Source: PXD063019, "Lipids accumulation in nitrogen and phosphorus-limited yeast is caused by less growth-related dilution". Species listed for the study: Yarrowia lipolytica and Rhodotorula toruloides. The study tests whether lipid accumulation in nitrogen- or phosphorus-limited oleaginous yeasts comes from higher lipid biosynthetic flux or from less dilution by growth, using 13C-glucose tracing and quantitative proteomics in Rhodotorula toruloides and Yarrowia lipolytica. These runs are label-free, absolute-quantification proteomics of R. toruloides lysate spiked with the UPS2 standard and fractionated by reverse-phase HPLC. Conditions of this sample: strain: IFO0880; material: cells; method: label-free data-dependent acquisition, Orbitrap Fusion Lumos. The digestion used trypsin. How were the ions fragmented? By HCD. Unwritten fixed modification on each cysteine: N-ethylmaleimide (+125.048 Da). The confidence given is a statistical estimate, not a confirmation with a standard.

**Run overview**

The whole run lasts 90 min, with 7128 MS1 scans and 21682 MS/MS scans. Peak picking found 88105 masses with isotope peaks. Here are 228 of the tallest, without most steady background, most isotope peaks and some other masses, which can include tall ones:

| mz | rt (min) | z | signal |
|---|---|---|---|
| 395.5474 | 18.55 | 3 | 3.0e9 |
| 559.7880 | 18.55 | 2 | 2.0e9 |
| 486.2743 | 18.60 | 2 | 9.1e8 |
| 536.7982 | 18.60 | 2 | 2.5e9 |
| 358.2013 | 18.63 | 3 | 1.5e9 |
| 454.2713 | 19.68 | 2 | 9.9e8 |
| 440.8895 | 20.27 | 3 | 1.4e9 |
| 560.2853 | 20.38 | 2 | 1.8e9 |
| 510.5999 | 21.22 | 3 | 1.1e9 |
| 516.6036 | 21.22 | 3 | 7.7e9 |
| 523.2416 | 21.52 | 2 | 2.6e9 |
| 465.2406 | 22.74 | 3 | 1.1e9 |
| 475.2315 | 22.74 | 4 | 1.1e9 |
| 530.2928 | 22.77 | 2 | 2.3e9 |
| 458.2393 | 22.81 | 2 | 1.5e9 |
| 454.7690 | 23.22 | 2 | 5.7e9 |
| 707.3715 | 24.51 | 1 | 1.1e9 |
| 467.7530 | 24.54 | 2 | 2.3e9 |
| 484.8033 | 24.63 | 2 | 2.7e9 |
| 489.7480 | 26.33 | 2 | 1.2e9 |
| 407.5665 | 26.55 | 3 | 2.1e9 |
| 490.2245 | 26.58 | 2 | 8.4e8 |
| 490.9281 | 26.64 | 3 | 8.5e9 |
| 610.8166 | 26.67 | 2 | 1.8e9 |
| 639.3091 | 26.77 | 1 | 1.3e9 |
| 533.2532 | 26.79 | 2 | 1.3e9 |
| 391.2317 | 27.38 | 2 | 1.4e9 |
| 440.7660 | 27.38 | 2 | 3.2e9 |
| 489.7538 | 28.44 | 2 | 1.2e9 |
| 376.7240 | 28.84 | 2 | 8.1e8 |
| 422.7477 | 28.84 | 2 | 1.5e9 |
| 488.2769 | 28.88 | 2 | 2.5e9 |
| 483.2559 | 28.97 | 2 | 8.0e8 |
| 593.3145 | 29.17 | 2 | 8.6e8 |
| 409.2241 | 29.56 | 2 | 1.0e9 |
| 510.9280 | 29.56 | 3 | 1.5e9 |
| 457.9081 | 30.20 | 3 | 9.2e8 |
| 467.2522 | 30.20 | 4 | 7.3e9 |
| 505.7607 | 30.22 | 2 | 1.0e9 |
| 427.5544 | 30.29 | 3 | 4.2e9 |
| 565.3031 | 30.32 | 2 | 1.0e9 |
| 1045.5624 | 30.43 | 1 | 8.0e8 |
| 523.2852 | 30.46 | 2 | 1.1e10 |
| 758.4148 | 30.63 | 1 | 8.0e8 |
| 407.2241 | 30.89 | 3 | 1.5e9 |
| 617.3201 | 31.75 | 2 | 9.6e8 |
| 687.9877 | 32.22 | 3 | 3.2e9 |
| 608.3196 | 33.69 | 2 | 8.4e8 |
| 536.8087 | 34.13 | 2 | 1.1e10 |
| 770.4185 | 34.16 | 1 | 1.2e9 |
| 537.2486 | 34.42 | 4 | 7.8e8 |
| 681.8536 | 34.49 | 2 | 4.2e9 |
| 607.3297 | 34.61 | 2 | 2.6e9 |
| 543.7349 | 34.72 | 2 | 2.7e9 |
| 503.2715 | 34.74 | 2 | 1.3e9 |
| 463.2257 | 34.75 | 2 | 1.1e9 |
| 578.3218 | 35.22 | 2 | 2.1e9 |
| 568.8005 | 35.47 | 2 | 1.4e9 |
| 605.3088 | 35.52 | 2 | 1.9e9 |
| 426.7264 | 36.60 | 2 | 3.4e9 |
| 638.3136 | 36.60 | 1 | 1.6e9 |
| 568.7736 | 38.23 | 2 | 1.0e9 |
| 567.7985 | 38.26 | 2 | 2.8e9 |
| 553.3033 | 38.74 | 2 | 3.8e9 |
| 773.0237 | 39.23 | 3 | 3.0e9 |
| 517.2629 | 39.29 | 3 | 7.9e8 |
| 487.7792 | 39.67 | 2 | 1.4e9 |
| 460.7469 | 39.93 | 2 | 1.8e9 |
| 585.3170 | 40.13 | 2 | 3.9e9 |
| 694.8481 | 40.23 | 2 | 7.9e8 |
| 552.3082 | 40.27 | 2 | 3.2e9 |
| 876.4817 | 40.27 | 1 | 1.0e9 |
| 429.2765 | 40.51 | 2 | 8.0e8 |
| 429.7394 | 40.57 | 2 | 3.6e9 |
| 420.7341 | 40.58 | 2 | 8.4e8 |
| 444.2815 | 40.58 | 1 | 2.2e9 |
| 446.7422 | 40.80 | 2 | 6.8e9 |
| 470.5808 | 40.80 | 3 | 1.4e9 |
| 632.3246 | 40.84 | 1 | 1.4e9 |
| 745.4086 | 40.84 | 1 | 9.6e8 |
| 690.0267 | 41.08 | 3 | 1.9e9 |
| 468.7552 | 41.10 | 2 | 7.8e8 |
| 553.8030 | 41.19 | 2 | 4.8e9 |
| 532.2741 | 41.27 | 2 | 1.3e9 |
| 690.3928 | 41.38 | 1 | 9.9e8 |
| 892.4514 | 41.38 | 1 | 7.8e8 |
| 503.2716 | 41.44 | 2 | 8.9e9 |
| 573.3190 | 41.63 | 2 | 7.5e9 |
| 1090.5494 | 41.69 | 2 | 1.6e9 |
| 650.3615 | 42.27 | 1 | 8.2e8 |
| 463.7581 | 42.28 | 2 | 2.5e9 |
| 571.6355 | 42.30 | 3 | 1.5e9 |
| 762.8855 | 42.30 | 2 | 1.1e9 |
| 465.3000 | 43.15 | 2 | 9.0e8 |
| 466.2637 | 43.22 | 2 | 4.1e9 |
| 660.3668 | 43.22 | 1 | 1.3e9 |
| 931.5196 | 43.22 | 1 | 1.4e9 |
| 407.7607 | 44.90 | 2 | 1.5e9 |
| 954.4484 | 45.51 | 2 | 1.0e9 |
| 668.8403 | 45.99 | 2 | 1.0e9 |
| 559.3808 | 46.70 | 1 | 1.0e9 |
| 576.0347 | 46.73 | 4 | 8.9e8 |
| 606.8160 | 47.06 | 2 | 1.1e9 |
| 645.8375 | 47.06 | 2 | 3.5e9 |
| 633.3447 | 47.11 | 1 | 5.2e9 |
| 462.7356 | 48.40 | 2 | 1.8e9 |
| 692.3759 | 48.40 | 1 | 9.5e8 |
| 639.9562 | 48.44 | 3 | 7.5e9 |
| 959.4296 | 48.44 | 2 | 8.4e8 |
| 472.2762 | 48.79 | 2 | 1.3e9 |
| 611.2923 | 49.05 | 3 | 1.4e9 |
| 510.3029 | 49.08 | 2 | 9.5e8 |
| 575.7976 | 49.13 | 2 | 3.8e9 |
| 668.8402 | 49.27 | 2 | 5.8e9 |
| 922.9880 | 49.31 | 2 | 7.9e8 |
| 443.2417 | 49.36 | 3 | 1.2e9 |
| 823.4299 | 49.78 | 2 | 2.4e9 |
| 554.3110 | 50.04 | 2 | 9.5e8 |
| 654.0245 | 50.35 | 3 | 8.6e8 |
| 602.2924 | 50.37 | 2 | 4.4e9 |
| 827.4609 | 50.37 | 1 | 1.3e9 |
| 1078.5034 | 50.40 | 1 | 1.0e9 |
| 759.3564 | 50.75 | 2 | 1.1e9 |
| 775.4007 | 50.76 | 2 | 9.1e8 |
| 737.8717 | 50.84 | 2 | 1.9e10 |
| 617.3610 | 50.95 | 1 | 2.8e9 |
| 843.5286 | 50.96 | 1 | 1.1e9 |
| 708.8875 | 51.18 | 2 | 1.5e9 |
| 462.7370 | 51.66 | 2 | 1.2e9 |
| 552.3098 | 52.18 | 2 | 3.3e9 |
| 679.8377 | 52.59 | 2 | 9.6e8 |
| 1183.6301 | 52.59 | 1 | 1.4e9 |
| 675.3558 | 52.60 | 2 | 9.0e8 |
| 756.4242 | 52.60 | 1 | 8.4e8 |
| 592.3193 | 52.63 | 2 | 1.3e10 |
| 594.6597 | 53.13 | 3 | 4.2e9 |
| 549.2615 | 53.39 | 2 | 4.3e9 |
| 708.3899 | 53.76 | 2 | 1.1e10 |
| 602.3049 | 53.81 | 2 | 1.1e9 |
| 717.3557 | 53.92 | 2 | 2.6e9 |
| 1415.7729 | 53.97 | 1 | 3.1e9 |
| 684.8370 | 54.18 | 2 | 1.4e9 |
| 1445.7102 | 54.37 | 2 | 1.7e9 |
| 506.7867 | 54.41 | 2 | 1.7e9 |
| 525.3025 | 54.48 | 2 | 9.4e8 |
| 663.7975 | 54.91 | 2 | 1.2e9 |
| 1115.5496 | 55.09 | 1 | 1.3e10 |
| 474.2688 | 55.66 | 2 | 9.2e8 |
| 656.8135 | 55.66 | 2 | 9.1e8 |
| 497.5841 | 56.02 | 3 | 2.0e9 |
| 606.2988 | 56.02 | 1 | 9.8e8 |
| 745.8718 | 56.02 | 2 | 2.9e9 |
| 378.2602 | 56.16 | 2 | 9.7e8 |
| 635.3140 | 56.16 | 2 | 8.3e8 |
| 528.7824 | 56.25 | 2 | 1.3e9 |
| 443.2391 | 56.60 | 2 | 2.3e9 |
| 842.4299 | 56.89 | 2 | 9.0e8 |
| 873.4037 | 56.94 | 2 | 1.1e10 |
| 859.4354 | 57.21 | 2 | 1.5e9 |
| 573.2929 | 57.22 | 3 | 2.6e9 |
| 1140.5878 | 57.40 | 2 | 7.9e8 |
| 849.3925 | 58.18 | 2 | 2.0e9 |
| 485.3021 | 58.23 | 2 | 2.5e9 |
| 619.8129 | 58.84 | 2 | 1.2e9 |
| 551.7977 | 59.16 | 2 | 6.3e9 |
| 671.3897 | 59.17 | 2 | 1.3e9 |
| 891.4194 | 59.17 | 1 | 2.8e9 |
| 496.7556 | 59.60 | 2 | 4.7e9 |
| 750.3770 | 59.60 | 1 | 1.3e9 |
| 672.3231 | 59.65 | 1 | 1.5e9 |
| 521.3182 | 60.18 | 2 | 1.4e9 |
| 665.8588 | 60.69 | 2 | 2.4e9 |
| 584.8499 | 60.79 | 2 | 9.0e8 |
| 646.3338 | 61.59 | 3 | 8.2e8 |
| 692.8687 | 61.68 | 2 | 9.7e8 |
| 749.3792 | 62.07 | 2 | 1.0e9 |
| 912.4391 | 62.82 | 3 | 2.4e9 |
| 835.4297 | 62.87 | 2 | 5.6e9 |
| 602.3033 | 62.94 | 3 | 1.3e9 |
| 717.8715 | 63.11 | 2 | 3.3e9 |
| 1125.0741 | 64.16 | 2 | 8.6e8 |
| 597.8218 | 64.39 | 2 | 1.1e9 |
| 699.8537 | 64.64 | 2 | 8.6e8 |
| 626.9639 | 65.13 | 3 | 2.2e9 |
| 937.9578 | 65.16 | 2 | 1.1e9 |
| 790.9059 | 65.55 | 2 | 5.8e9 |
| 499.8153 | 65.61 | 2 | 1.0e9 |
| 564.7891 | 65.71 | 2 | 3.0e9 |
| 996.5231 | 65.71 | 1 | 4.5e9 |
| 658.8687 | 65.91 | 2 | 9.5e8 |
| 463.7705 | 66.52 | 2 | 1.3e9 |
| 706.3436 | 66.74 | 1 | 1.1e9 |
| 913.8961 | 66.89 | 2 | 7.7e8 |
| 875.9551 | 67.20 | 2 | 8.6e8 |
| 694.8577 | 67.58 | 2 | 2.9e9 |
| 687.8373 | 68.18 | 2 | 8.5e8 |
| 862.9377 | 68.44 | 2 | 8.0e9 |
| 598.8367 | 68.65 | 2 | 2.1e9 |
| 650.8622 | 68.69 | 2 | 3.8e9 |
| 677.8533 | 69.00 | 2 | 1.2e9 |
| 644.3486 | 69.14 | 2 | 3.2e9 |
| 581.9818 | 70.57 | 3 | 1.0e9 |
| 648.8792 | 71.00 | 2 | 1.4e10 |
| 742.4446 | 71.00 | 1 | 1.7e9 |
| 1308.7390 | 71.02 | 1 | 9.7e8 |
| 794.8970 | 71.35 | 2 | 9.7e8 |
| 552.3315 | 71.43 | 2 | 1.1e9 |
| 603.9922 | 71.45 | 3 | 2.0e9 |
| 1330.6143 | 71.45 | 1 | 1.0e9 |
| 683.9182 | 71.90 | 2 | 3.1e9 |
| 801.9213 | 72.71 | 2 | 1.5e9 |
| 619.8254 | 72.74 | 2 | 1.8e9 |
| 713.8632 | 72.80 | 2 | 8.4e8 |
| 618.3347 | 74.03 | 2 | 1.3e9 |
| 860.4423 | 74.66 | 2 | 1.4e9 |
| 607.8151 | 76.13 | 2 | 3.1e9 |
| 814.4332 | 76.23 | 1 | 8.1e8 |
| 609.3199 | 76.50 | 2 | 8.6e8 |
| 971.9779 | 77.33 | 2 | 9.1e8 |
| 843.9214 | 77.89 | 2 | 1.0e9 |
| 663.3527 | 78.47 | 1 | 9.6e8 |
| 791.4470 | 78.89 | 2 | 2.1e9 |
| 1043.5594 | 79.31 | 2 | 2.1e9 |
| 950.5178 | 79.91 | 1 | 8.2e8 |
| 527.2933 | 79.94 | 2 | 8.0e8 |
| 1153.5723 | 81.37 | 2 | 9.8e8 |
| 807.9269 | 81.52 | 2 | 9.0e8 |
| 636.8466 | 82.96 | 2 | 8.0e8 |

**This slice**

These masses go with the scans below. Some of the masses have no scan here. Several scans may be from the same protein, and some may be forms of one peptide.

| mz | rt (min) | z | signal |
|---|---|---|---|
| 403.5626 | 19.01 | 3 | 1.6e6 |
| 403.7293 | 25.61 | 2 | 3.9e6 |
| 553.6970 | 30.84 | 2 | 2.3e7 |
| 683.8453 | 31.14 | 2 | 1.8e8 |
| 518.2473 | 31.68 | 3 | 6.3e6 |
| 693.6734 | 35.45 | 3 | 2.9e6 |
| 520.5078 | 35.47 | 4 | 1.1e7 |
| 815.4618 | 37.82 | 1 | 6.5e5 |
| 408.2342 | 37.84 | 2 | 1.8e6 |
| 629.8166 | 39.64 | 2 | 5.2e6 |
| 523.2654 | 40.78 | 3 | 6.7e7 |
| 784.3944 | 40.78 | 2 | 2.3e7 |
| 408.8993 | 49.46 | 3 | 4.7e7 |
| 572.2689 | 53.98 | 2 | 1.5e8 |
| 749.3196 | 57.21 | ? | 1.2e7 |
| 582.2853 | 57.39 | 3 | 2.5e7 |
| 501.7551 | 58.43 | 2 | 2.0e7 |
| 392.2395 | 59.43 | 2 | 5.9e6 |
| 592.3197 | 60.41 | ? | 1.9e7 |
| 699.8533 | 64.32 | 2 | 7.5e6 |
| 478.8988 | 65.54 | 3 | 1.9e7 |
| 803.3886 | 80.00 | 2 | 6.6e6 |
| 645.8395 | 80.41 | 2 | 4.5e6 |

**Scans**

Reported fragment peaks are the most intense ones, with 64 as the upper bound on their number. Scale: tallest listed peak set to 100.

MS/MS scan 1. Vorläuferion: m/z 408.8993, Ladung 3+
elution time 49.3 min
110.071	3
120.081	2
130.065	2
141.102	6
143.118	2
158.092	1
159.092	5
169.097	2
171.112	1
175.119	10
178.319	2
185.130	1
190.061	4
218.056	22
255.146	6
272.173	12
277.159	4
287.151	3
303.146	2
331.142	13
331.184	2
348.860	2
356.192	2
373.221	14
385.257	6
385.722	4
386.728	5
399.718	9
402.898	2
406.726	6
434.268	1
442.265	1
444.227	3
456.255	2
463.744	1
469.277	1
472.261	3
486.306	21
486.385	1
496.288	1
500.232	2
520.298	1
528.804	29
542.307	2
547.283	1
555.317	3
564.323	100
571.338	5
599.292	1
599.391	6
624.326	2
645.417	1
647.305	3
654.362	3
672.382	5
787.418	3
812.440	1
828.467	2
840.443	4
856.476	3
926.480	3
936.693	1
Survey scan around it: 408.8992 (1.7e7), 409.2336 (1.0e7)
Proposed peptide: PALRDTWLPR 99%
Protein: BY PROTMAP: gi|472581364|gb|EMS19103.1| DnaJ family protein [Rhodosporidium toruloides NP11] gi|647395449|emb|CDR36869.1| RHTO0S02e07910g1_1 [Rhodosporidium toruloides] (FGENESH: predicted gene_8.242, A0A0K3CMW5)
Annotated peaks: a2+ at 141.102 | y1-NH3+ at 158.092 | immonium W at 159.092 | b2+ at 169.097 | y1+ at 175.119 | int AL at 185.130 | y2-NH3+ at 255.146 | y2+ at 272.173 | b5++ at 277.159 | y3+ at 385.257 | precursor-H2O+++ at 402.898 | int ALRD at 456.255 | y7-NH3++ at 463.744 | y7++ at 472.261 | y8++ at 528.804 | y9-H2O++ at 555.317 | y9++ at 564.323 | y4+ at 571.338 | b6+ at 654.362 | y5+ at 672.382 | y6+ at 787.418 | a7+ at 812.440 | b7+ at 840.443 | y7-NH3+ at 926.480

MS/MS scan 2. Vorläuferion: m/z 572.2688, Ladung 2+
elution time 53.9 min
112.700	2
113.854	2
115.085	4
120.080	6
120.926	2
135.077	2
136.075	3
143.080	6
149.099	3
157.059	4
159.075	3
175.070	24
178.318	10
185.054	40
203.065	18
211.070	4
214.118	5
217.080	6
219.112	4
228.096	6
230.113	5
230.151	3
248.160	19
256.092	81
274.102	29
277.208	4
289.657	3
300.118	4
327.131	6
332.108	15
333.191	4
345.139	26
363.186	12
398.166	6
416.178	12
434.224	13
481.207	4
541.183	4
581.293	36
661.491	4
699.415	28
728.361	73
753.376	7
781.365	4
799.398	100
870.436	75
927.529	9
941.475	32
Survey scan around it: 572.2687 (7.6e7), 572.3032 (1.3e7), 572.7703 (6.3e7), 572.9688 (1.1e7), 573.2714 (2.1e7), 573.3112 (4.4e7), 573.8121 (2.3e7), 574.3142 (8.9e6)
Proposed peptide: DSAAAFFADTK 99%
Protein: fumarate reductase (NADH) (RHTO0S_11e07008g, A0A061B9B8)
Annotated peaks: int AA-CO at 115.085 | immonium F at 120.080 | int AA at 143.080 | int SA at 159.075 | a2+ at 175.070 | b2-H2O+ at 185.054 | b2+ at 203.065 | int AAA at 214.118 | int DT at 217.080 | int AF at 219.112 | int SAA at 230.113 | y2-H2O+ at 230.151 | y2+ at 248.160 | b3-H2O+ at 256.092 | b3+ at 274.102 | b4-H2O+ at 327.131 | b4+ at 345.139 | y3+ at 363.186 | b5-H2O+ at 398.166 | b5+ at 416.178 | y4+ at 434.224 | int FFAD at 481.207 | y5+ at 581.293 | y6+ at 728.361 | y7+ at 799.398 | y8+ at 870.436 | y9+ at 941.475

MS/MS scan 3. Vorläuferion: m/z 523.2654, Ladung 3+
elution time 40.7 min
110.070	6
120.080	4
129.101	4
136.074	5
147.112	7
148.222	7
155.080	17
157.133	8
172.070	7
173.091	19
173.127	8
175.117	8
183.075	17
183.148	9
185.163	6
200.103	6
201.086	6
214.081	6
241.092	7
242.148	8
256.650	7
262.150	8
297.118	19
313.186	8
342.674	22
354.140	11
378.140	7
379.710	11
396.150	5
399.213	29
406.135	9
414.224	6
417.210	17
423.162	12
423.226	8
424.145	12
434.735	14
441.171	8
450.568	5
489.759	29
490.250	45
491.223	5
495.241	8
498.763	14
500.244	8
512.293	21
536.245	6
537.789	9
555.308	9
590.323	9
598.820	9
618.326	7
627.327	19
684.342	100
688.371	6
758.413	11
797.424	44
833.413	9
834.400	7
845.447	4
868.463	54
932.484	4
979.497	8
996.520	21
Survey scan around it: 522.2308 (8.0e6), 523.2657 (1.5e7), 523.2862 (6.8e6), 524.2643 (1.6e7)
Proposed peptide: EANGSIQAIGDLHSR 99%
Protein: t-SNARE (AAT19DRAFT_8987, A0A2T0AIU7)
Annotated peaks: immonium H at 110.070 | int NG at 172.070 | a2+ at 173.091 | y1+ at 175.117 | b2-H2O+ at 183.075 | int QA at 200.103 | b2+ at 201.086 | int IQ at 242.148 | y4++ at 256.650 | y2+ at 262.150 | b3-H2O+ at 297.118 | int IQA at 313.186 | y6++ at 342.674 | b4-H2O+ at 354.140 | y3+ at 399.213 | y8++ at 434.735 | b5-H2O+ at 441.171 | y9-H2O++ at 489.759 | y9-NH3++ at 490.250 | y9++ at 498.763 | y4+ at 512.293 | y10++ at 555.308 | y11++ at 598.820 | y12-H2O++ at 618.326 | y5+ at 627.327 | y6+ at 684.342 | y7+ at 797.424 | y8+ at 868.463 | y9-NH3+ at 979.497 | y9+ at 996.520

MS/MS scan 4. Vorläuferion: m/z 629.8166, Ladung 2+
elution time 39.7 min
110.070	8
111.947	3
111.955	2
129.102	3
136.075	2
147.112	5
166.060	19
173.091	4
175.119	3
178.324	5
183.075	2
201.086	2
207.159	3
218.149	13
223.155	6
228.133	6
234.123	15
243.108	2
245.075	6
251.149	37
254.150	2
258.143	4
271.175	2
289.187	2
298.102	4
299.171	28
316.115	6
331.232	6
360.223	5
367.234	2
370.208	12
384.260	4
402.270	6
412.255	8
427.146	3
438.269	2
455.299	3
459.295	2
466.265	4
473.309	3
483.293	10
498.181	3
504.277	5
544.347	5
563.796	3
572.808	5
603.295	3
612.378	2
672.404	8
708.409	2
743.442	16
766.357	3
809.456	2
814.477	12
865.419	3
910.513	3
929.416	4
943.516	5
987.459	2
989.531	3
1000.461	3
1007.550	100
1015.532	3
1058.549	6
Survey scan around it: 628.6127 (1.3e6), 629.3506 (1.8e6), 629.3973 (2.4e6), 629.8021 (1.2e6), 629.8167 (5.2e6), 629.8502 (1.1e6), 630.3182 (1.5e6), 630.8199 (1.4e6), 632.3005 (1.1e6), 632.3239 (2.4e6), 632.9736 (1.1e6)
Proposed peptide: EADEAAQALAAAK 99%
Protein: BY PROTMAP: gi|472585892|gb|EMS23434.1| Heat shock factor (HSF)-type transcription factor [Rhodosporidium toruloides NP11] gi|647395709|emb|CDR37350.1| RHTO0S02e13784g1_1 [Rhodosporidium toruloides] (FGENESH: predicted gene_5.91, A0A0K3CDQ5)
Annotated peaks: y1-H2O+ at 129.102 | y1+ at 147.112 | a2+ at 173.091 | b2-H2O+ at 183.075 | b2+ at 201.086 | y2+ at 218.149 | y3-H2O+ at 271.175 | y3+ at 289.187 | b3-H2O+ at 298.102 | b3+ at 316.115 | y4+ at 360.223 | b4-H2O+ at 427.146 | y5+ at 473.309 | b5-H2O+ at 498.181 | y6+ at 544.347 | y7+ at 672.404 | y8+ at 743.442 | y9+ at 814.477 | y10+ at 943.516 | y11+ at 1058.549

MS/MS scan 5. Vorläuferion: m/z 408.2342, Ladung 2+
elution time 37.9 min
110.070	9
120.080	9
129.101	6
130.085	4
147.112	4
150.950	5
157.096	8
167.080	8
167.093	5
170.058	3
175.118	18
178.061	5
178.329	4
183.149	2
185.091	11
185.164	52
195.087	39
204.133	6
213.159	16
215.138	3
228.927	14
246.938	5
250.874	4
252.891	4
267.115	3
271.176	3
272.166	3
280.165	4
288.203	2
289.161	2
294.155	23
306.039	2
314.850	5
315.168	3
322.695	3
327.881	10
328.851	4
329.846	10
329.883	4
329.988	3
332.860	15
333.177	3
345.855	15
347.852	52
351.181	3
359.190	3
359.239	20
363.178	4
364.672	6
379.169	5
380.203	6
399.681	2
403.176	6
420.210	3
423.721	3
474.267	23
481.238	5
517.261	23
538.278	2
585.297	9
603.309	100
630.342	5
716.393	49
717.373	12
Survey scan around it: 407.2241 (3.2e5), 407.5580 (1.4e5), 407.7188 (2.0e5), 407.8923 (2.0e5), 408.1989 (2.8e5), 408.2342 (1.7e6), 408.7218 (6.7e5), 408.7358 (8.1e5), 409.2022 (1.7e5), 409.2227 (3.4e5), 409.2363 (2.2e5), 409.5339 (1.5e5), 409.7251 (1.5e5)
Proposed peptide: VLEDALR 99%
Protein: Sad1 / UNC-like C-terminal-domain containing protein (FGENESH: predicted gene_10.152, A0A0K3CIH2)
Annotated peaks: y1+ at 175.118 | a2+ at 185.164 | b2+ at 213.159 | y2-NH3+ at 271.176 | y2+ at 288.203 | y3+ at 359.239 | y4+ at 474.267 | y5-H2O+ at 585.297 | y5+ at 603.309 | y6+ at 716.393

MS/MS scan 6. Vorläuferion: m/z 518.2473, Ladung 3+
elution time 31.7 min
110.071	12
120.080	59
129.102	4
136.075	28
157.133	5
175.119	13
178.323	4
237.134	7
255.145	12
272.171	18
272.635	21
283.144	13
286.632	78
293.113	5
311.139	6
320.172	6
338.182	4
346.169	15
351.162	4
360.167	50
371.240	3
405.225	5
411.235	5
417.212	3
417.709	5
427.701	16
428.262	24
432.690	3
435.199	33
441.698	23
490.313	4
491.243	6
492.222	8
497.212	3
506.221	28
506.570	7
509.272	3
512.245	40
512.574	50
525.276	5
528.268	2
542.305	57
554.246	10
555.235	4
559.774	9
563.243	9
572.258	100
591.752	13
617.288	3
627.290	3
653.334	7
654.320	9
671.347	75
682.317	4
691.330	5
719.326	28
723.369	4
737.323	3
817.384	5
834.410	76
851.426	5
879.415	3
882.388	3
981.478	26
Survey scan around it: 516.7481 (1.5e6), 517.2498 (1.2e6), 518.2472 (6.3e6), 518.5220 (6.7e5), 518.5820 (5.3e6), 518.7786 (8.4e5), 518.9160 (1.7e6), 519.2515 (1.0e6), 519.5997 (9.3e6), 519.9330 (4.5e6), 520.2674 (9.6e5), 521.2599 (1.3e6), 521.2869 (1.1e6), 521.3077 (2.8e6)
Proposed peptide: RYDHFYENGVPR 99%
Protein: BY PROTMAP: gi|472581364|gb|EMS19103.1| DnaJ family protein [Rhodosporidium toruloides NP11] gi|647395449|emb|CDR36869.1| RHTO0S02e07910g1_1 [Rhodosporidium toruloides] (FGENESH: predicted gene_8.242, A0A0K3CMW5)
Annotated peaks: immonium H at 110.071 | immonium F at 120.080 | immonium Y at 136.075 | y1+ at 175.119 | y2-NH3+ at 255.145 | y2+ at 272.171 | int FY-CO at 283.144 | b4++ at 286.632 | int YE at 293.113 | int FY at 311.139 | b2+ at 320.172 | b5-H2O++ at 351.162 | b5++ at 360.167 | y3+ at 371.240 | y4-NH3+ at 411.235 | y7++ at 417.709 | y4+ at 428.262 | b6-H2O++ at 432.690 | b3+ at 435.199 | b6++ at 441.698 | y8++ at 491.243 | b7-H2O++ at 497.212 | b7++ at 506.221 | precursor-H2O+++ at 512.245 | precursor-NH3+++ at 512.574 | y5-NH3+ at 525.276 | y5+ at 542.305 | b4-H2O+ at 554.246 | b4-NH3+ at 555.235 | y9++ at 559.774 | b8++ at 563.243 | b4+ at 572.258 | b9++ at 591.752 | y10++ at 617.288 | y6-H2O+ at 653.334 | y6-NH3+ at 654.320 | y6+ at 671.347 | a5+ at 691.330 | b5+ at 719.326 | y7-NH3+ at 817.384 | y7+ at 834.410 | b6+ at 882.388 | y8+ at 981.478

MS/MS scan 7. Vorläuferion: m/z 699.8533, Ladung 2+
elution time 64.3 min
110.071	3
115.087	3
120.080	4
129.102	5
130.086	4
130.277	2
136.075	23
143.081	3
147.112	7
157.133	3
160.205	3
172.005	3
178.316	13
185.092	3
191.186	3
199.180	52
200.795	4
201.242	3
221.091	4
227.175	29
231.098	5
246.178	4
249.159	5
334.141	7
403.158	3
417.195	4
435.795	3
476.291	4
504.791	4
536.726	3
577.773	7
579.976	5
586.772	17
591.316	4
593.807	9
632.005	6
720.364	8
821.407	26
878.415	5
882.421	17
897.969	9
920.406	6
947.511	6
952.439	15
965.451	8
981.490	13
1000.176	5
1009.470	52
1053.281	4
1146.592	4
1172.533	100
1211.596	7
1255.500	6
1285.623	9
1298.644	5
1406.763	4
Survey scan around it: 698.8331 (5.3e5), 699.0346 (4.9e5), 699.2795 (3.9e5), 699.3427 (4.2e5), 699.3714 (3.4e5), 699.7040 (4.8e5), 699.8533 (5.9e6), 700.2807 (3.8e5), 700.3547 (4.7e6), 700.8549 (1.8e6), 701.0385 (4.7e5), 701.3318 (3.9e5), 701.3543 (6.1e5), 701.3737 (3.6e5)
Proposed peptide: ILYGMTEDMVVK 99%
Protein: ABC transporter transmembrane region 2-domain containing protein (FGENESH: predicted gene_10.295, A0A0K3CLL2)
Annotated peaks: y1-H2O+ at 129.102 | y1-NH3+ at 130.086 | immonium Y at 136.075 | y1+ at 147.112 | a2+ at 199.180 | int YG at 221.091 | b2+ at 227.175 | int TE at 231.098 | y2+ at 246.178 | y4+ at 476.291 | y10-H2O++ at 577.773 | y10++ at 586.772 | y5+ at 591.316 | y6+ at 720.364 | y7+ at 821.407 | y8+ at 952.439 | y9+ at 1009.470 | y10+ at 1172.533 | y11+ at 1285.623

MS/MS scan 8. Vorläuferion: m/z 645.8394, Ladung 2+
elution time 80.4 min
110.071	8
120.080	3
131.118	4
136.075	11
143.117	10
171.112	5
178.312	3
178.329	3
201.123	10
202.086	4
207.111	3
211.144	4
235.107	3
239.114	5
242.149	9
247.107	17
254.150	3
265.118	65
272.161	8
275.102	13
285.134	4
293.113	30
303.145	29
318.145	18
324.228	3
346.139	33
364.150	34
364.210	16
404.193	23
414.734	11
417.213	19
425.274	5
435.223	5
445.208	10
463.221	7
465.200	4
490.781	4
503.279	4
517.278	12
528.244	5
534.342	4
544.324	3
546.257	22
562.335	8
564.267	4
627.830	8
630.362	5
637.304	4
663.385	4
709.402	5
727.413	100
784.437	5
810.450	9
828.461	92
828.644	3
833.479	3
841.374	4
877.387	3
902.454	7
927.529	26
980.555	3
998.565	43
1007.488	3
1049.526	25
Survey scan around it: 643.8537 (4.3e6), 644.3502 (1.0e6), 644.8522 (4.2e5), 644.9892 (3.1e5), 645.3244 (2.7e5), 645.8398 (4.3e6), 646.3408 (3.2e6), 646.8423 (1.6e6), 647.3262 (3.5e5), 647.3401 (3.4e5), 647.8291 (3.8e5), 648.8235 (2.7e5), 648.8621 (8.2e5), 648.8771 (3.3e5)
Proposed peptide: EYAVTPILTHF 50%; EYAVTPLLTHF 50%
Mass alone cannot separate the I and L versions.
Protein: Voltage gated chloride channel domain-containing protein (AAT19DRAFT_13261, A0A2T0AE05)
Annotated peaks (first sequence): immonium H at 110.071 | immonium F at 120.080 | immonium Y at 136.075 | int AV-CO at 143.117 | int AV at 171.112 | int VT at 201.123 | int YA-CO at 207.111 | int PI at 211.144 | int YA at 235.107 | int TH at 239.114 | int AVT-H2O at 254.150 | a2+ at 265.118 | int AVT at 272.161 | b2-H2O+ at 275.102 | y2-H2O+ at 285.134 | b2+ at 293.113 | y2+ at 303.145 | int PIL at 324.228 | b3-H2O+ at 346.139 | b3+ at 364.150 | y6++ at 364.210 | y3+ at 404.193 | y7++ at 414.734 | int TPIL at 425.274 | a4+ at 435.223 | b4-H2O+ at 445.208 | b4+ at 463.221 | y9-H2O++ at 490.781 | y4+ at 517.278 | b5-H2O+ at 546.257 | int PILTH at 562.335 | b5+ at 564.267 | y5+ at 630.362 | y6-H2O+ at 709.402 | y6+ at 727.413 | y7-H2O+ at 810.450 | y7+ at 828.461 | y8+ at 927.529 | y9-H2O+ at 980.555 | y9+ at 998.565

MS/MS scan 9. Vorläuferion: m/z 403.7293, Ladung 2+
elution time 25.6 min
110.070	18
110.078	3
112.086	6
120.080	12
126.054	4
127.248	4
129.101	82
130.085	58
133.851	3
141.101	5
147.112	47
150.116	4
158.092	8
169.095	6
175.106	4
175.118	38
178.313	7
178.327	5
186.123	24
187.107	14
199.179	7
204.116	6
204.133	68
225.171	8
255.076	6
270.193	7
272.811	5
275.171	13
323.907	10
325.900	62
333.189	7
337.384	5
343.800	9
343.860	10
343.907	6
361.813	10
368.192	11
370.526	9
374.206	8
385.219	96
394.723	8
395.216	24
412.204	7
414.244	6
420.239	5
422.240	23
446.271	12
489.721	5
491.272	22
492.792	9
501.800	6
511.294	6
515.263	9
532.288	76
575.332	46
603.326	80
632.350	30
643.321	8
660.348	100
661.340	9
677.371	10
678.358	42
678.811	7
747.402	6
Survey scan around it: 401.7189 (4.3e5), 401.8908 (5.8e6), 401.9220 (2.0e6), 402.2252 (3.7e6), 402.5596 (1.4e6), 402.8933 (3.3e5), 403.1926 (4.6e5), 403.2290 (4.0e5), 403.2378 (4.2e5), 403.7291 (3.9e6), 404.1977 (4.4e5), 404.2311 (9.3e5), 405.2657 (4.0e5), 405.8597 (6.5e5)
Proposed peptide: RLDFAGK 65%
Protein: tRNA-dihydrouridine(47) synthase [NAD(P)(+)] (FGENESH: predicted gene_15.92, A0A0K3CR54), if the peptide is right
Annotated peaks: immonium R-NH3 at 112.086 | immonium F at 120.080 | y1-H2O+ at 129.101 | y1-NH3+ at 130.085 | y1+ at 147.112 | y2-H2O+ at 186.123 | y2-NH3+ at 187.107 | y2+ at 204.133 | b2+ at 270.193 | y3+ at 275.171 | b3-NH3+ at 368.192 | b3+ at 385.219 | precursor-H2O++ at 394.723 | precursor-NH3++ at 395.216 | y4+ at 422.240 | b4-NH3+ at 515.263 | b4+ at 532.288 | a5+ at 575.332 | b5+ at 603.326 | a6+ at 632.350 | b6-NH3+ at 643.321 | b6+ at 660.348

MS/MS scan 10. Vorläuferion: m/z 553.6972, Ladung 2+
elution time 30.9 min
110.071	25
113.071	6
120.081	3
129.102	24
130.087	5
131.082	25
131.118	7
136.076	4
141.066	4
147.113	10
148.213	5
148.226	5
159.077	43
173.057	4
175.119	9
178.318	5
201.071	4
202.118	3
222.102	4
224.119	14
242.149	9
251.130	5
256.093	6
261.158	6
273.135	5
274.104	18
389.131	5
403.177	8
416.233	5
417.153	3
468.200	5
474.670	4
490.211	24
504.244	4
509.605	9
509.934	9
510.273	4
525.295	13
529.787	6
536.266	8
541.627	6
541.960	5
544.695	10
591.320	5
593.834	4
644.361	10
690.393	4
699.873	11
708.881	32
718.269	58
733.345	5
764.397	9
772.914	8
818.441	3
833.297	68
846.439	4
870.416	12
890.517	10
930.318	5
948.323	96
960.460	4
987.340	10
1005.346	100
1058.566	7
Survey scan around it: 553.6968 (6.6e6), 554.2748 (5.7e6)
Proposed peptide: TGDDCSCR 99%
Protein: BY PROTMAP: gi|342319356|gb|EGU11305.1| polyketide synthase [Rhodotorula glutinis ATCC 204091] (FGENESH: predicted gene_1.270, A0A0K3C4A0)
Annotated peaks: a2+ at 131.082 | b2-H2O+ at 141.066 | b2+ at 159.077 | int GD at 173.057 | y1+ at 175.119 | b3-H2O+ at 256.093 | b3+ at 274.104 | b4+ at 389.131 | y2+ at 403.177 | y5++ at 417.153 | y6++ at 474.670 | y3+ at 490.211 | precursor-H2O++ at 544.695 | y4+ at 718.269 | y5+ at 833.297 | y6-H2O+ at 930.318 | y6+ at 948.323 | y7-H2O+ at 987.340 | y7+ at 1005.346

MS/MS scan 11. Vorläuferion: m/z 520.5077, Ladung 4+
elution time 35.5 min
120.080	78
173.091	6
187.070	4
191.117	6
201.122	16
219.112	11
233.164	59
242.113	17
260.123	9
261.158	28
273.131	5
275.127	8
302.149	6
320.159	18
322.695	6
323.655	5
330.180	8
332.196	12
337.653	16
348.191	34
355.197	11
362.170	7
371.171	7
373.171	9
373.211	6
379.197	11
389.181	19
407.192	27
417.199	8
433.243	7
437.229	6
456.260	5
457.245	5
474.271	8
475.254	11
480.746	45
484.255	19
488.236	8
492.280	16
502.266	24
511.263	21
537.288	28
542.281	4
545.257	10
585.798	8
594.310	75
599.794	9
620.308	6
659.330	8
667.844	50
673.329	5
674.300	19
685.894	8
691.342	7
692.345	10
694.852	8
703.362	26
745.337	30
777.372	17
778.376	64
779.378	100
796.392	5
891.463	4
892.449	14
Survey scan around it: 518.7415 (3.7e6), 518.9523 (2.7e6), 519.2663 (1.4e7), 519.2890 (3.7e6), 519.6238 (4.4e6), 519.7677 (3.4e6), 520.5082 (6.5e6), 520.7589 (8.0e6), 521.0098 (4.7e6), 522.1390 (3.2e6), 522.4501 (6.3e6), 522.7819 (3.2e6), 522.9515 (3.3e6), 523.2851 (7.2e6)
Proposed peptide: HHAAAGEAFNISNDEAIRR 99%
Protein: Pre-mRNA-splicing factor 18 (AAT19DRAFT_11316, A0A2S9ZXU8)
Annotated peaks: immonium F at 120.080 | b6++ at 273.131 | b2+ at 275.127 | y5++ at 322.695 | b7++ at 337.653 | b8++ at 373.171 | b4+ at 417.199 | y7++ at 437.229 | y8++ at 480.746 | b5+ at 488.236 | y9++ at 537.288 | b6+ at 545.257 | y10-NH3++ at 585.798 | y10++ at 594.310 | y11-NH3++ at 659.330 | y11++ at 667.844 | b7+ at 674.300 | y12-NH3++ at 694.852 | y12++ at 703.362 | b8+ at 745.337 | y14++ at 796.392

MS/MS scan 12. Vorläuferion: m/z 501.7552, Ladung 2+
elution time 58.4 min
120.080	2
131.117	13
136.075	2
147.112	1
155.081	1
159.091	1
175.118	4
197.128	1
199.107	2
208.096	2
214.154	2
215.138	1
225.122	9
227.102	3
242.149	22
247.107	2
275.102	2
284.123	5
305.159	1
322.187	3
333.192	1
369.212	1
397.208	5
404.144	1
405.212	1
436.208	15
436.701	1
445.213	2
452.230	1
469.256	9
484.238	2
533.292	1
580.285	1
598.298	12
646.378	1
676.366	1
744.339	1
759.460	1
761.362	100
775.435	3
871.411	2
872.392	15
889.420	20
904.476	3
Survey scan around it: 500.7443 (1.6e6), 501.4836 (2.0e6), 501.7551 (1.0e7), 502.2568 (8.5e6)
Proposed peptide: IQYEFFR 99%
Protein: Cell wall surface anchor family protein (AAT19DRAFT_15075, A0A2T0A9R3)
Annotated peaks: immonium F at 120.080 | immonium Y at 136.075 | y1+ at 175.118 | a2+ at 214.154 | b2-NH3+ at 225.122 | b2+ at 242.149 | y2-NH3+ at 305.159 | y2+ at 322.187 | b3+ at 405.212 | y6-H2O++ at 436.208 | y6-NH3++ at 436.701 | y6++ at 445.213 | y3-NH3+ at 452.230 | y3+ at 469.256 | y4-H2O+ at 580.285 | y4+ at 598.298 | y5-NH3+ at 744.339 | y5+ at 761.362 | y6-H2O+ at 871.411 | y6-NH3+ at 872.392 | y6+ at 889.420

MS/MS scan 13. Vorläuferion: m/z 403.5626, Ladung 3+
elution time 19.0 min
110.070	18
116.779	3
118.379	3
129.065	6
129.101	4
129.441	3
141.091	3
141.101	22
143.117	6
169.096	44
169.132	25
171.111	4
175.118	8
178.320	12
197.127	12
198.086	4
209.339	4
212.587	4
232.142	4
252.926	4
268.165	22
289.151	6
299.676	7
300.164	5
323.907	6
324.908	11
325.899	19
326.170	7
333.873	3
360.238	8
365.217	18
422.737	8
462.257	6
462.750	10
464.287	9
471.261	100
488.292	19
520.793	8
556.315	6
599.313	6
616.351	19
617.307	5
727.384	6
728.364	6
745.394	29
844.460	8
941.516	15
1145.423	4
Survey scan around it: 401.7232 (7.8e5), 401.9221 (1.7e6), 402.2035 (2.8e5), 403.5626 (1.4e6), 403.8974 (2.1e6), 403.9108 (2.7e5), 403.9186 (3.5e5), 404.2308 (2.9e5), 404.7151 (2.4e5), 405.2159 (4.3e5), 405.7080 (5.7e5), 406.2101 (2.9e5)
Proposed peptide: PAVPVEQQGRK 99%
Protein: RHTO0S02e12024g1_1 (RHTO0S_02e12024g, A0A061AI16)
Annotated peaks: y1-H2O+ at 129.101 | a2+ at 141.101 | int AV-CO at 143.117 | b2+ at 169.096 | int VP-CO at 169.132 | int AV at 171.111 | int VP at 197.127 | b3+ at 268.165 | y5-NH3++ at 300.164 | int PVE at 326.170 | y3+ at 360.238 | b4+ at 365.217 | y7++ at 422.737 | y8-H2O++ at 462.257 | y8-NH3++ at 462.750 | b5+ at 464.287 | y8++ at 471.261 | y4+ at 488.292 | y9++ at 520.793 | y10++ at 556.315 | y5+ at 616.351 | y6-H2O+ at 727.384 | y6-NH3+ at 728.364 | y6+ at 745.394 | y7+ at 844.460 | y8+ at 941.516

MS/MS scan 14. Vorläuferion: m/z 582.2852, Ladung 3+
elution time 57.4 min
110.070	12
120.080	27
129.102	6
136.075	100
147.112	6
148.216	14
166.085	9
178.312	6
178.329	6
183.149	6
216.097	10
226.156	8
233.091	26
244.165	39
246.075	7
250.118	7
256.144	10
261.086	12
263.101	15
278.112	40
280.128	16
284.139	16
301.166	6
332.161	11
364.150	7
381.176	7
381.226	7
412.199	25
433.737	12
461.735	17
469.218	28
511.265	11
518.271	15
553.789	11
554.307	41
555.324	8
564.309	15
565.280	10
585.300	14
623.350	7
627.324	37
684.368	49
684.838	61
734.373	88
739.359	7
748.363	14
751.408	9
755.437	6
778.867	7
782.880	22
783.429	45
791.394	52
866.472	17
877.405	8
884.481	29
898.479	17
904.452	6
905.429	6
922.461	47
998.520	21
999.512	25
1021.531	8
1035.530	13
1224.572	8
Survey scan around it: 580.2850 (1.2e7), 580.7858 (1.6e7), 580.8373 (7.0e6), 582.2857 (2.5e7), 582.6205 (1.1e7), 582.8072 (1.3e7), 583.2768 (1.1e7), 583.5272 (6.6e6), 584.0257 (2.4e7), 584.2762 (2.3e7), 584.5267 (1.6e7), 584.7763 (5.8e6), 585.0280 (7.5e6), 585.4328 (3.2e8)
Proposed peptide: YNVDFAHFQLEHPK 99%
Protein: Cell wall surface anchor family protein (AAT19DRAFT_15075, A0A2T0A9R3)
Annotated peaks: immonium H at 110.070 | immonium F at 120.080 | y1-H2O+ at 129.102 | immonium Y at 136.075 | y1+ at 147.112 | y2-H2O+ at 226.156 | y2+ at 244.165 | a2+ at 250.118 | b2-NH3+ at 261.086 | int DF at 263.101 | b2+ at 278.112 | y3+ at 381.226 | y8++ at 518.271 | y9++ at 553.789 | y5+ at 623.350 | y10++ at 627.324 | y11++ at 684.838 | y12++ at 734.373 | y6+ at 751.408 | y13-NH3++ at 782.880 | y13++ at 791.394 | y7+ at 898.479 | y8+ at 1035.530

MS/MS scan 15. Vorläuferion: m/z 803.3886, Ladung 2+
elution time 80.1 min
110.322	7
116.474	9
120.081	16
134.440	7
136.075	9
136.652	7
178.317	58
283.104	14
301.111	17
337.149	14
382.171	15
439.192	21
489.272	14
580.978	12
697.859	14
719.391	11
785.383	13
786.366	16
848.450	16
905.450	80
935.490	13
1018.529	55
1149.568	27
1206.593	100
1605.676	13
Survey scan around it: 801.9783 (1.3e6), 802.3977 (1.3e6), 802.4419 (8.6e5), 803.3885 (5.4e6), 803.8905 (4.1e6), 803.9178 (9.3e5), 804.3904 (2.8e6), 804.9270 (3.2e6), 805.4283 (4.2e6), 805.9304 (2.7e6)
Proposed peptide: ENGVGMLGEMVLSGGR 90%
Protein: Cell wall surface anchor family protein (AAT19DRAFT_15075, A0A2T0A9R3)
Annotated peaks: b3-H2O+ at 283.104 | b3+ at 301.111 | b4-H2O+ at 382.171 | b5-H2O+ at 439.192 | y5+ at 489.272 | y7+ at 719.391 | y9+ at 905.450 | y10+ at 1018.529 | y11+ at 1149.568 | y12+ at 1206.593

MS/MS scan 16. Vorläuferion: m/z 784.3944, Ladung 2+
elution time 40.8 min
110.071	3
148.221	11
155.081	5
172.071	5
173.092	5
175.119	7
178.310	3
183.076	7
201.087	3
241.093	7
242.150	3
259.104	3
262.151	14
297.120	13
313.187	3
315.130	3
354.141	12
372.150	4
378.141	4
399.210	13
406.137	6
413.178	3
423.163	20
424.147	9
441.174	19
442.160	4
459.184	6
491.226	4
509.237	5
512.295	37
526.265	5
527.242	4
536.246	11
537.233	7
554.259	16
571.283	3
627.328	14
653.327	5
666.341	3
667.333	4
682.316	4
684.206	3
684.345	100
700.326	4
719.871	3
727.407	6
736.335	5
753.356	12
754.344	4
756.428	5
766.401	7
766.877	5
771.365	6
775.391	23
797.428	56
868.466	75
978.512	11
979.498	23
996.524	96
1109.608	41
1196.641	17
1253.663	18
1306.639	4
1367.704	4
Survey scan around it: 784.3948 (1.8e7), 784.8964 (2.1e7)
Same neutral mass as scan 3, at another charge and at about the same time. The peaks in common include scan 3's y2+, y3+, y4+, y5+, y6+, y7+, y8+ and y9+.
Proposed peptide: EANGSIQAIGDLHSR 99%
Protein: t-SNARE (AAT19DRAFT_8987, A0A2T0AIU7)
Annotated peaks: immonium H at 110.071 | int NG at 172.071 | a2+ at 173.092 | y1+ at 175.119 | b2-H2O+ at 183.076 | b2+ at 201.087 | int NGS-H2O at 241.093 | int IQ at 242.150 | int NGS at 259.104 | y2+ at 262.151 | b3-H2O+ at 297.120 | int IQA at 313.187 | b3+ at 315.130 | b4-H2O+ at 354.141 | b4+ at 372.150 | y3+ at 399.210 | b5-H2O+ at 441.174 | b5-NH3+ at 442.160 | b5+ at 459.184 | y4+ at 512.295 | b6-H2O+ at 554.259 | y5+ at 627.328 | b7-H2O+ at 682.316 | y6+ at 684.345 | b7+ at 700.326 | y14++ at 719.871 | b8-H2O+ at 753.356 | b8-NH3+ at 754.344 | b8+ at 771.365 | precursor-H2O++ at 775.391 | y7+ at 797.428 | y8+ at 868.466 | y9-H2O+ at 978.512 | y9-NH3+ at 979.498 | y9+ at 996.524 | y10+ at 1109.608 | y11+ at 1196.641 | y12+ at 1253.663 | b13+ at 1306.639 | y13+ at 1367.704

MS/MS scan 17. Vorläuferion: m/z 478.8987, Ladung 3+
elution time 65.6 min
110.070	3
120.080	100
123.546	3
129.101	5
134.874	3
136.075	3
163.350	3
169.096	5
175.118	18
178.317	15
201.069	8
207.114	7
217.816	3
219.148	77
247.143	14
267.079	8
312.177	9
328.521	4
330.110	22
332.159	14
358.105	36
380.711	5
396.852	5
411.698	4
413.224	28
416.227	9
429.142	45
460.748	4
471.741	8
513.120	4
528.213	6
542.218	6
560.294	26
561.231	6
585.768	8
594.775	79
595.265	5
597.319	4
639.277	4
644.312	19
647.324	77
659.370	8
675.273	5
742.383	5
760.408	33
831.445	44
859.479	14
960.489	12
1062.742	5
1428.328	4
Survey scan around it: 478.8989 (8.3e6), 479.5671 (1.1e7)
Proposed peptide: FVCEALSFTHR 99%
Protein: tRNA-dihydrouridine(47) synthase [NAD(P)(+)] (FGENESH: predicted gene_15.92, A0A0K3CR54)
Annotated peaks: immonium H at 110.070 | immonium F at 120.080 | y1+ at 175.118 | y3++ at 207.114 | a2+ at 219.148 | b2+ at 247.143 | y2+ at 312.177 | int CE-CO at 330.110 | int CE at 358.105 | y6++ at 380.711 | y9+++ at 396.852 | y3+ at 413.224 | y7++ at 416.227 | int CEA at 429.142 | y8-H2O++ at 471.741 | int VCEA at 528.213 | y4+ at 560.294 | y9-H2O++ at 585.768 | y9++ at 594.775 | y10++ at 644.312 | y5+ at 647.324 | b5+ at 675.273 | y6+ at 760.408 | y7+ at 831.445 | y8+ at 960.489

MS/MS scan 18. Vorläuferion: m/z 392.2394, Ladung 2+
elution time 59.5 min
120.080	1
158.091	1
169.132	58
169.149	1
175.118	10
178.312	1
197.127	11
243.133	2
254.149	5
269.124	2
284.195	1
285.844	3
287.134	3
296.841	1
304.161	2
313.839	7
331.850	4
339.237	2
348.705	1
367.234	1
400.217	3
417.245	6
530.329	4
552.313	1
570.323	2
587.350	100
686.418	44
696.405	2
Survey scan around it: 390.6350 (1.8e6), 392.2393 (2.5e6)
Proposed peptide: PVGLLER 99%
Protein: tRNA-dihydrouridine(47) synthase [NAD(P)(+)] (FGENESH: predicted gene_15.92, A0A0K3CR54)
Annotated peaks: y1-NH3+ at 158.091 | a2+ at 169.132 | y1+ at 175.118 | b2+ at 197.127 | int LE at 243.133 | b3+ at 254.149 | int GLL at 284.195 | y2-NH3+ at 287.134 | y2+ at 304.161 | a4+ at 339.237 | b4+ at 367.234 | y3-NH3+ at 400.217 | y3+ at 417.245 | y4+ at 530.329 | y5-NH3+ at 570.323 | y5+ at 587.350 | y6+ at 686.418

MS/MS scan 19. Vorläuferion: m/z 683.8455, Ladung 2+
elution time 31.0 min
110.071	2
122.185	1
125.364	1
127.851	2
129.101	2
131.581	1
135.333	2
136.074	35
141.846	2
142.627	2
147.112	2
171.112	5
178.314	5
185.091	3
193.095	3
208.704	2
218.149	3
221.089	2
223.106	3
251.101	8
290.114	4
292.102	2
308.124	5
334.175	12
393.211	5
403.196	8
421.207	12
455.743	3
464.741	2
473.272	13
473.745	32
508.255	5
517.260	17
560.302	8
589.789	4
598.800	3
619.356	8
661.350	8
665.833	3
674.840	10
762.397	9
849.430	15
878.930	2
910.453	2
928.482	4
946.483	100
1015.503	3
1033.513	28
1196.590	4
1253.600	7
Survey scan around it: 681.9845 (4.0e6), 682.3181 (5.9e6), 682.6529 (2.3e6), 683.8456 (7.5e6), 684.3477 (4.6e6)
Proposed peptide: LGYSPSTTSPSAAK 99%
Protein: BY PROTMAP: gi|472581364|gb|EMS19103.1| DnaJ family protein [Rhodosporidium toruloides NP11] gi|647395449|emb|CDR36869.1| RHTO0S02e07910g1_1 [Rhodosporidium toruloides] (FGENESH: predicted gene_8.242, A0A0K3CMW5)
Annotated peaks: y1-H2O+ at 129.101 | immonium Y at 136.074 | y1+ at 147.112 | b2+ at 171.112 | int SP at 185.091 | int GY-CO at 193.095 | y2+ at 218.149 | int GY at 221.089 | int YS-CO at 223.106 | int YS at 251.101 | int GYS-H2O at 290.114 | int GYS at 308.124 | b3+ at 334.175 | a4+ at 393.211 | b4-H2O+ at 403.196 | b4+ at 421.207 | y10-H2O++ at 464.741 | y5+ at 473.272 | y10++ at 473.745 | y11-H2O++ at 508.255 | y11++ at 517.260 | y6+ at 560.302 | y12-H2O++ at 589.789 | y7+ at 661.350 | precursor-H2O++ at 674.840 | y8+ at 762.397 | y9+ at 849.430 | y10+ at 946.483 | y11-H2O+ at 1015.503 | y11+ at 1033.513 | y13+ at 1253.600

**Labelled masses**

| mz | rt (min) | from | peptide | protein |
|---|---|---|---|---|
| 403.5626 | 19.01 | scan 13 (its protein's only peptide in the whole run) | PAVPVEQQGRK | RHTO0S02e12024g1_1 (A0A061AI16) (rests on one peptide) |
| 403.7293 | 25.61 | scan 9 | RLDFAGK (uncertain) | tRNA-dihydrouridine(47) synthase [NAD(P)(+)] (A0A0K3CR54), if the peptide is right |
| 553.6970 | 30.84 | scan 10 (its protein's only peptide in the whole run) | TGDDCSCR | BY PROTMAP: gi|342319356|gb|EGU11305.1| polyketide synthase [Rhodotorula glutinis ATCC 204091] (A0A0K3C4A0) (rests on one peptide) |
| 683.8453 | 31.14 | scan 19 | LGYSPSTTSPSAAK | BY PROTMAP: gi|472581364|gb|EMS19103.1| DnaJ family protein [Rhodosporidium toruloides NP11] gi|647395449|emb|CDR36869.1| RHTO0S02e07910g1_1 [Rhodosporidium toruloides] (A0A0K3CMW5) |
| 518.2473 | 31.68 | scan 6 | RYDHFYENGVPR | BY PROTMAP: gi|472581364|gb|EMS19103.1| DnaJ family protein [Rhodosporidium toruloides NP11] gi|647395449|emb|CDR36869.1| RHTO0S02e07910g1_1 [Rhodosporidium toruloides] (A0A0K3CMW5) |
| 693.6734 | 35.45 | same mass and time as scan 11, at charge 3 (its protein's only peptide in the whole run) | HHAAAGEAFNISNDEAIRR | Pre-mRNA-splicing factor 18 (A0A2S9ZXU8) (rests on one peptide) |
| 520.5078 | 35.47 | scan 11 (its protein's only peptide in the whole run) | HHAAAGEAFNISNDEAIRR | Pre-mRNA-splicing factor 18 (A0A2S9ZXU8) (rests on one peptide) |
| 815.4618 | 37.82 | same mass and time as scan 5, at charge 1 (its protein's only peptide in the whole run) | VLEDALR | Sad1 / UNC-like C-terminal-domain containing protein (A0A0K3CIH2) (rests on one peptide) |
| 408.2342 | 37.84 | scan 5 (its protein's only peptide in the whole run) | VLEDALR | Sad1 / UNC-like C-terminal-domain containing protein (A0A0K3CIH2) (rests on one peptide) |
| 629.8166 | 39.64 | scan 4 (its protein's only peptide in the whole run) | EADEAAQALAAAK | BY PROTMAP: gi|472585892|gb|EMS23434.1| Heat shock factor (HSF)-type transcription factor [Rhodosporidium toruloides NP11] gi|647395709|emb|CDR37350.1| RHTO0S02e13784g1_1 [Rhodosporidium toruloides] (A0A0K3CDQ5) (rests on one peptide) |
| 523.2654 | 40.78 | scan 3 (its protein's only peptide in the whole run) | EANGSIQAIGDLHSR | t-SNARE (A0A2T0AIU7) (rests on one peptide) |
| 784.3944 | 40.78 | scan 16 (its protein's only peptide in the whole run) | EANGSIQAIGDLHSR | t-SNARE (A0A2T0AIU7) (rests on one peptide) |
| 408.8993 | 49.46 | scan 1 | PALRDTWLPR | BY PROTMAP: gi|472581364|gb|EMS19103.1| DnaJ family protein [Rhodosporidium toruloides NP11] gi|647395449|emb|CDR36869.1| RHTO0S02e07910g1_1 [Rhodosporidium toruloides] (A0A0K3CMW5) |
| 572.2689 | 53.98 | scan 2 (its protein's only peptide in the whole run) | DSAAAFFADTK | fumarate reductase (NADH) (A0A061B9B8) (rests on one peptide) |
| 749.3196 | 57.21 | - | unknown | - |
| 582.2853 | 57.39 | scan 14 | YNVDFAHFQLEHPK | Cell wall surface anchor family protein (A0A2T0A9R3) |
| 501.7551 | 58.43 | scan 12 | IQYEFFR | Cell wall surface anchor family protein (A0A2T0A9R3) |
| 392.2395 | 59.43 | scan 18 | PVGLLER | tRNA-dihydrouridine(47) synthase [NAD(P)(+)] (A0A0K3CR54) |
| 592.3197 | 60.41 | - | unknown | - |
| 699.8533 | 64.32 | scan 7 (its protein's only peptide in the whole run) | ILYGMTEDMVVK | ABC transporter transmembrane region 2-domain containing protein (A0A0K3CLL2) (rests on one peptide) |
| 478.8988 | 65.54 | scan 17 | FVCEALSFTHR | tRNA-dihydrouridine(47) synthase [NAD(P)(+)] (A0A0K3CR54) |
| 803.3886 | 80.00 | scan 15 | ENGVGMLGEMVLSGGR | Cell wall surface anchor family protein (A0A2T0A9R3) |
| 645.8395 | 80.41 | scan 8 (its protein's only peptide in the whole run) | EYAVTPILTHF (I or L uncertain) | Voltage gated chloride channel domain-containing protein (A0A2T0AE05) (rests on one peptide) |

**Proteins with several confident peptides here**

- Scans 1, 6 and 19: 3 peptides of BY PROTMAP: gi|472581364|gb|EMS19103.1| DnaJ family protein [Rhodosporidium toruloides NP11] gi|647395449|emb|CDR36869.1| RHTO0S02e07910g1_1 [Rhodosporidium toruloides] (FGENESH: predicted gene_8.242, A0A0K3CMW5). These scans cover residues 106-117, 243-252 and 258-271 of its 337 residues.
- Scans 12, 14 and 15: 3 peptides of Cell wall surface anchor family protein (AAT19DRAFT_15075, A0A2T0A9R3). These scans cover residues 262-277, 781-787 and 921-934 of its 1331 residues.
- Scans 17 and 18: 2 peptides of tRNA-dihydrouridine(47) synthase [NAD(P)(+)] (FGENESH: predicted gene_15.92, A0A0K3CR54). These scans cover residues 737-747 and 750-756 of its 819 residues. Scan 9 may belong here too.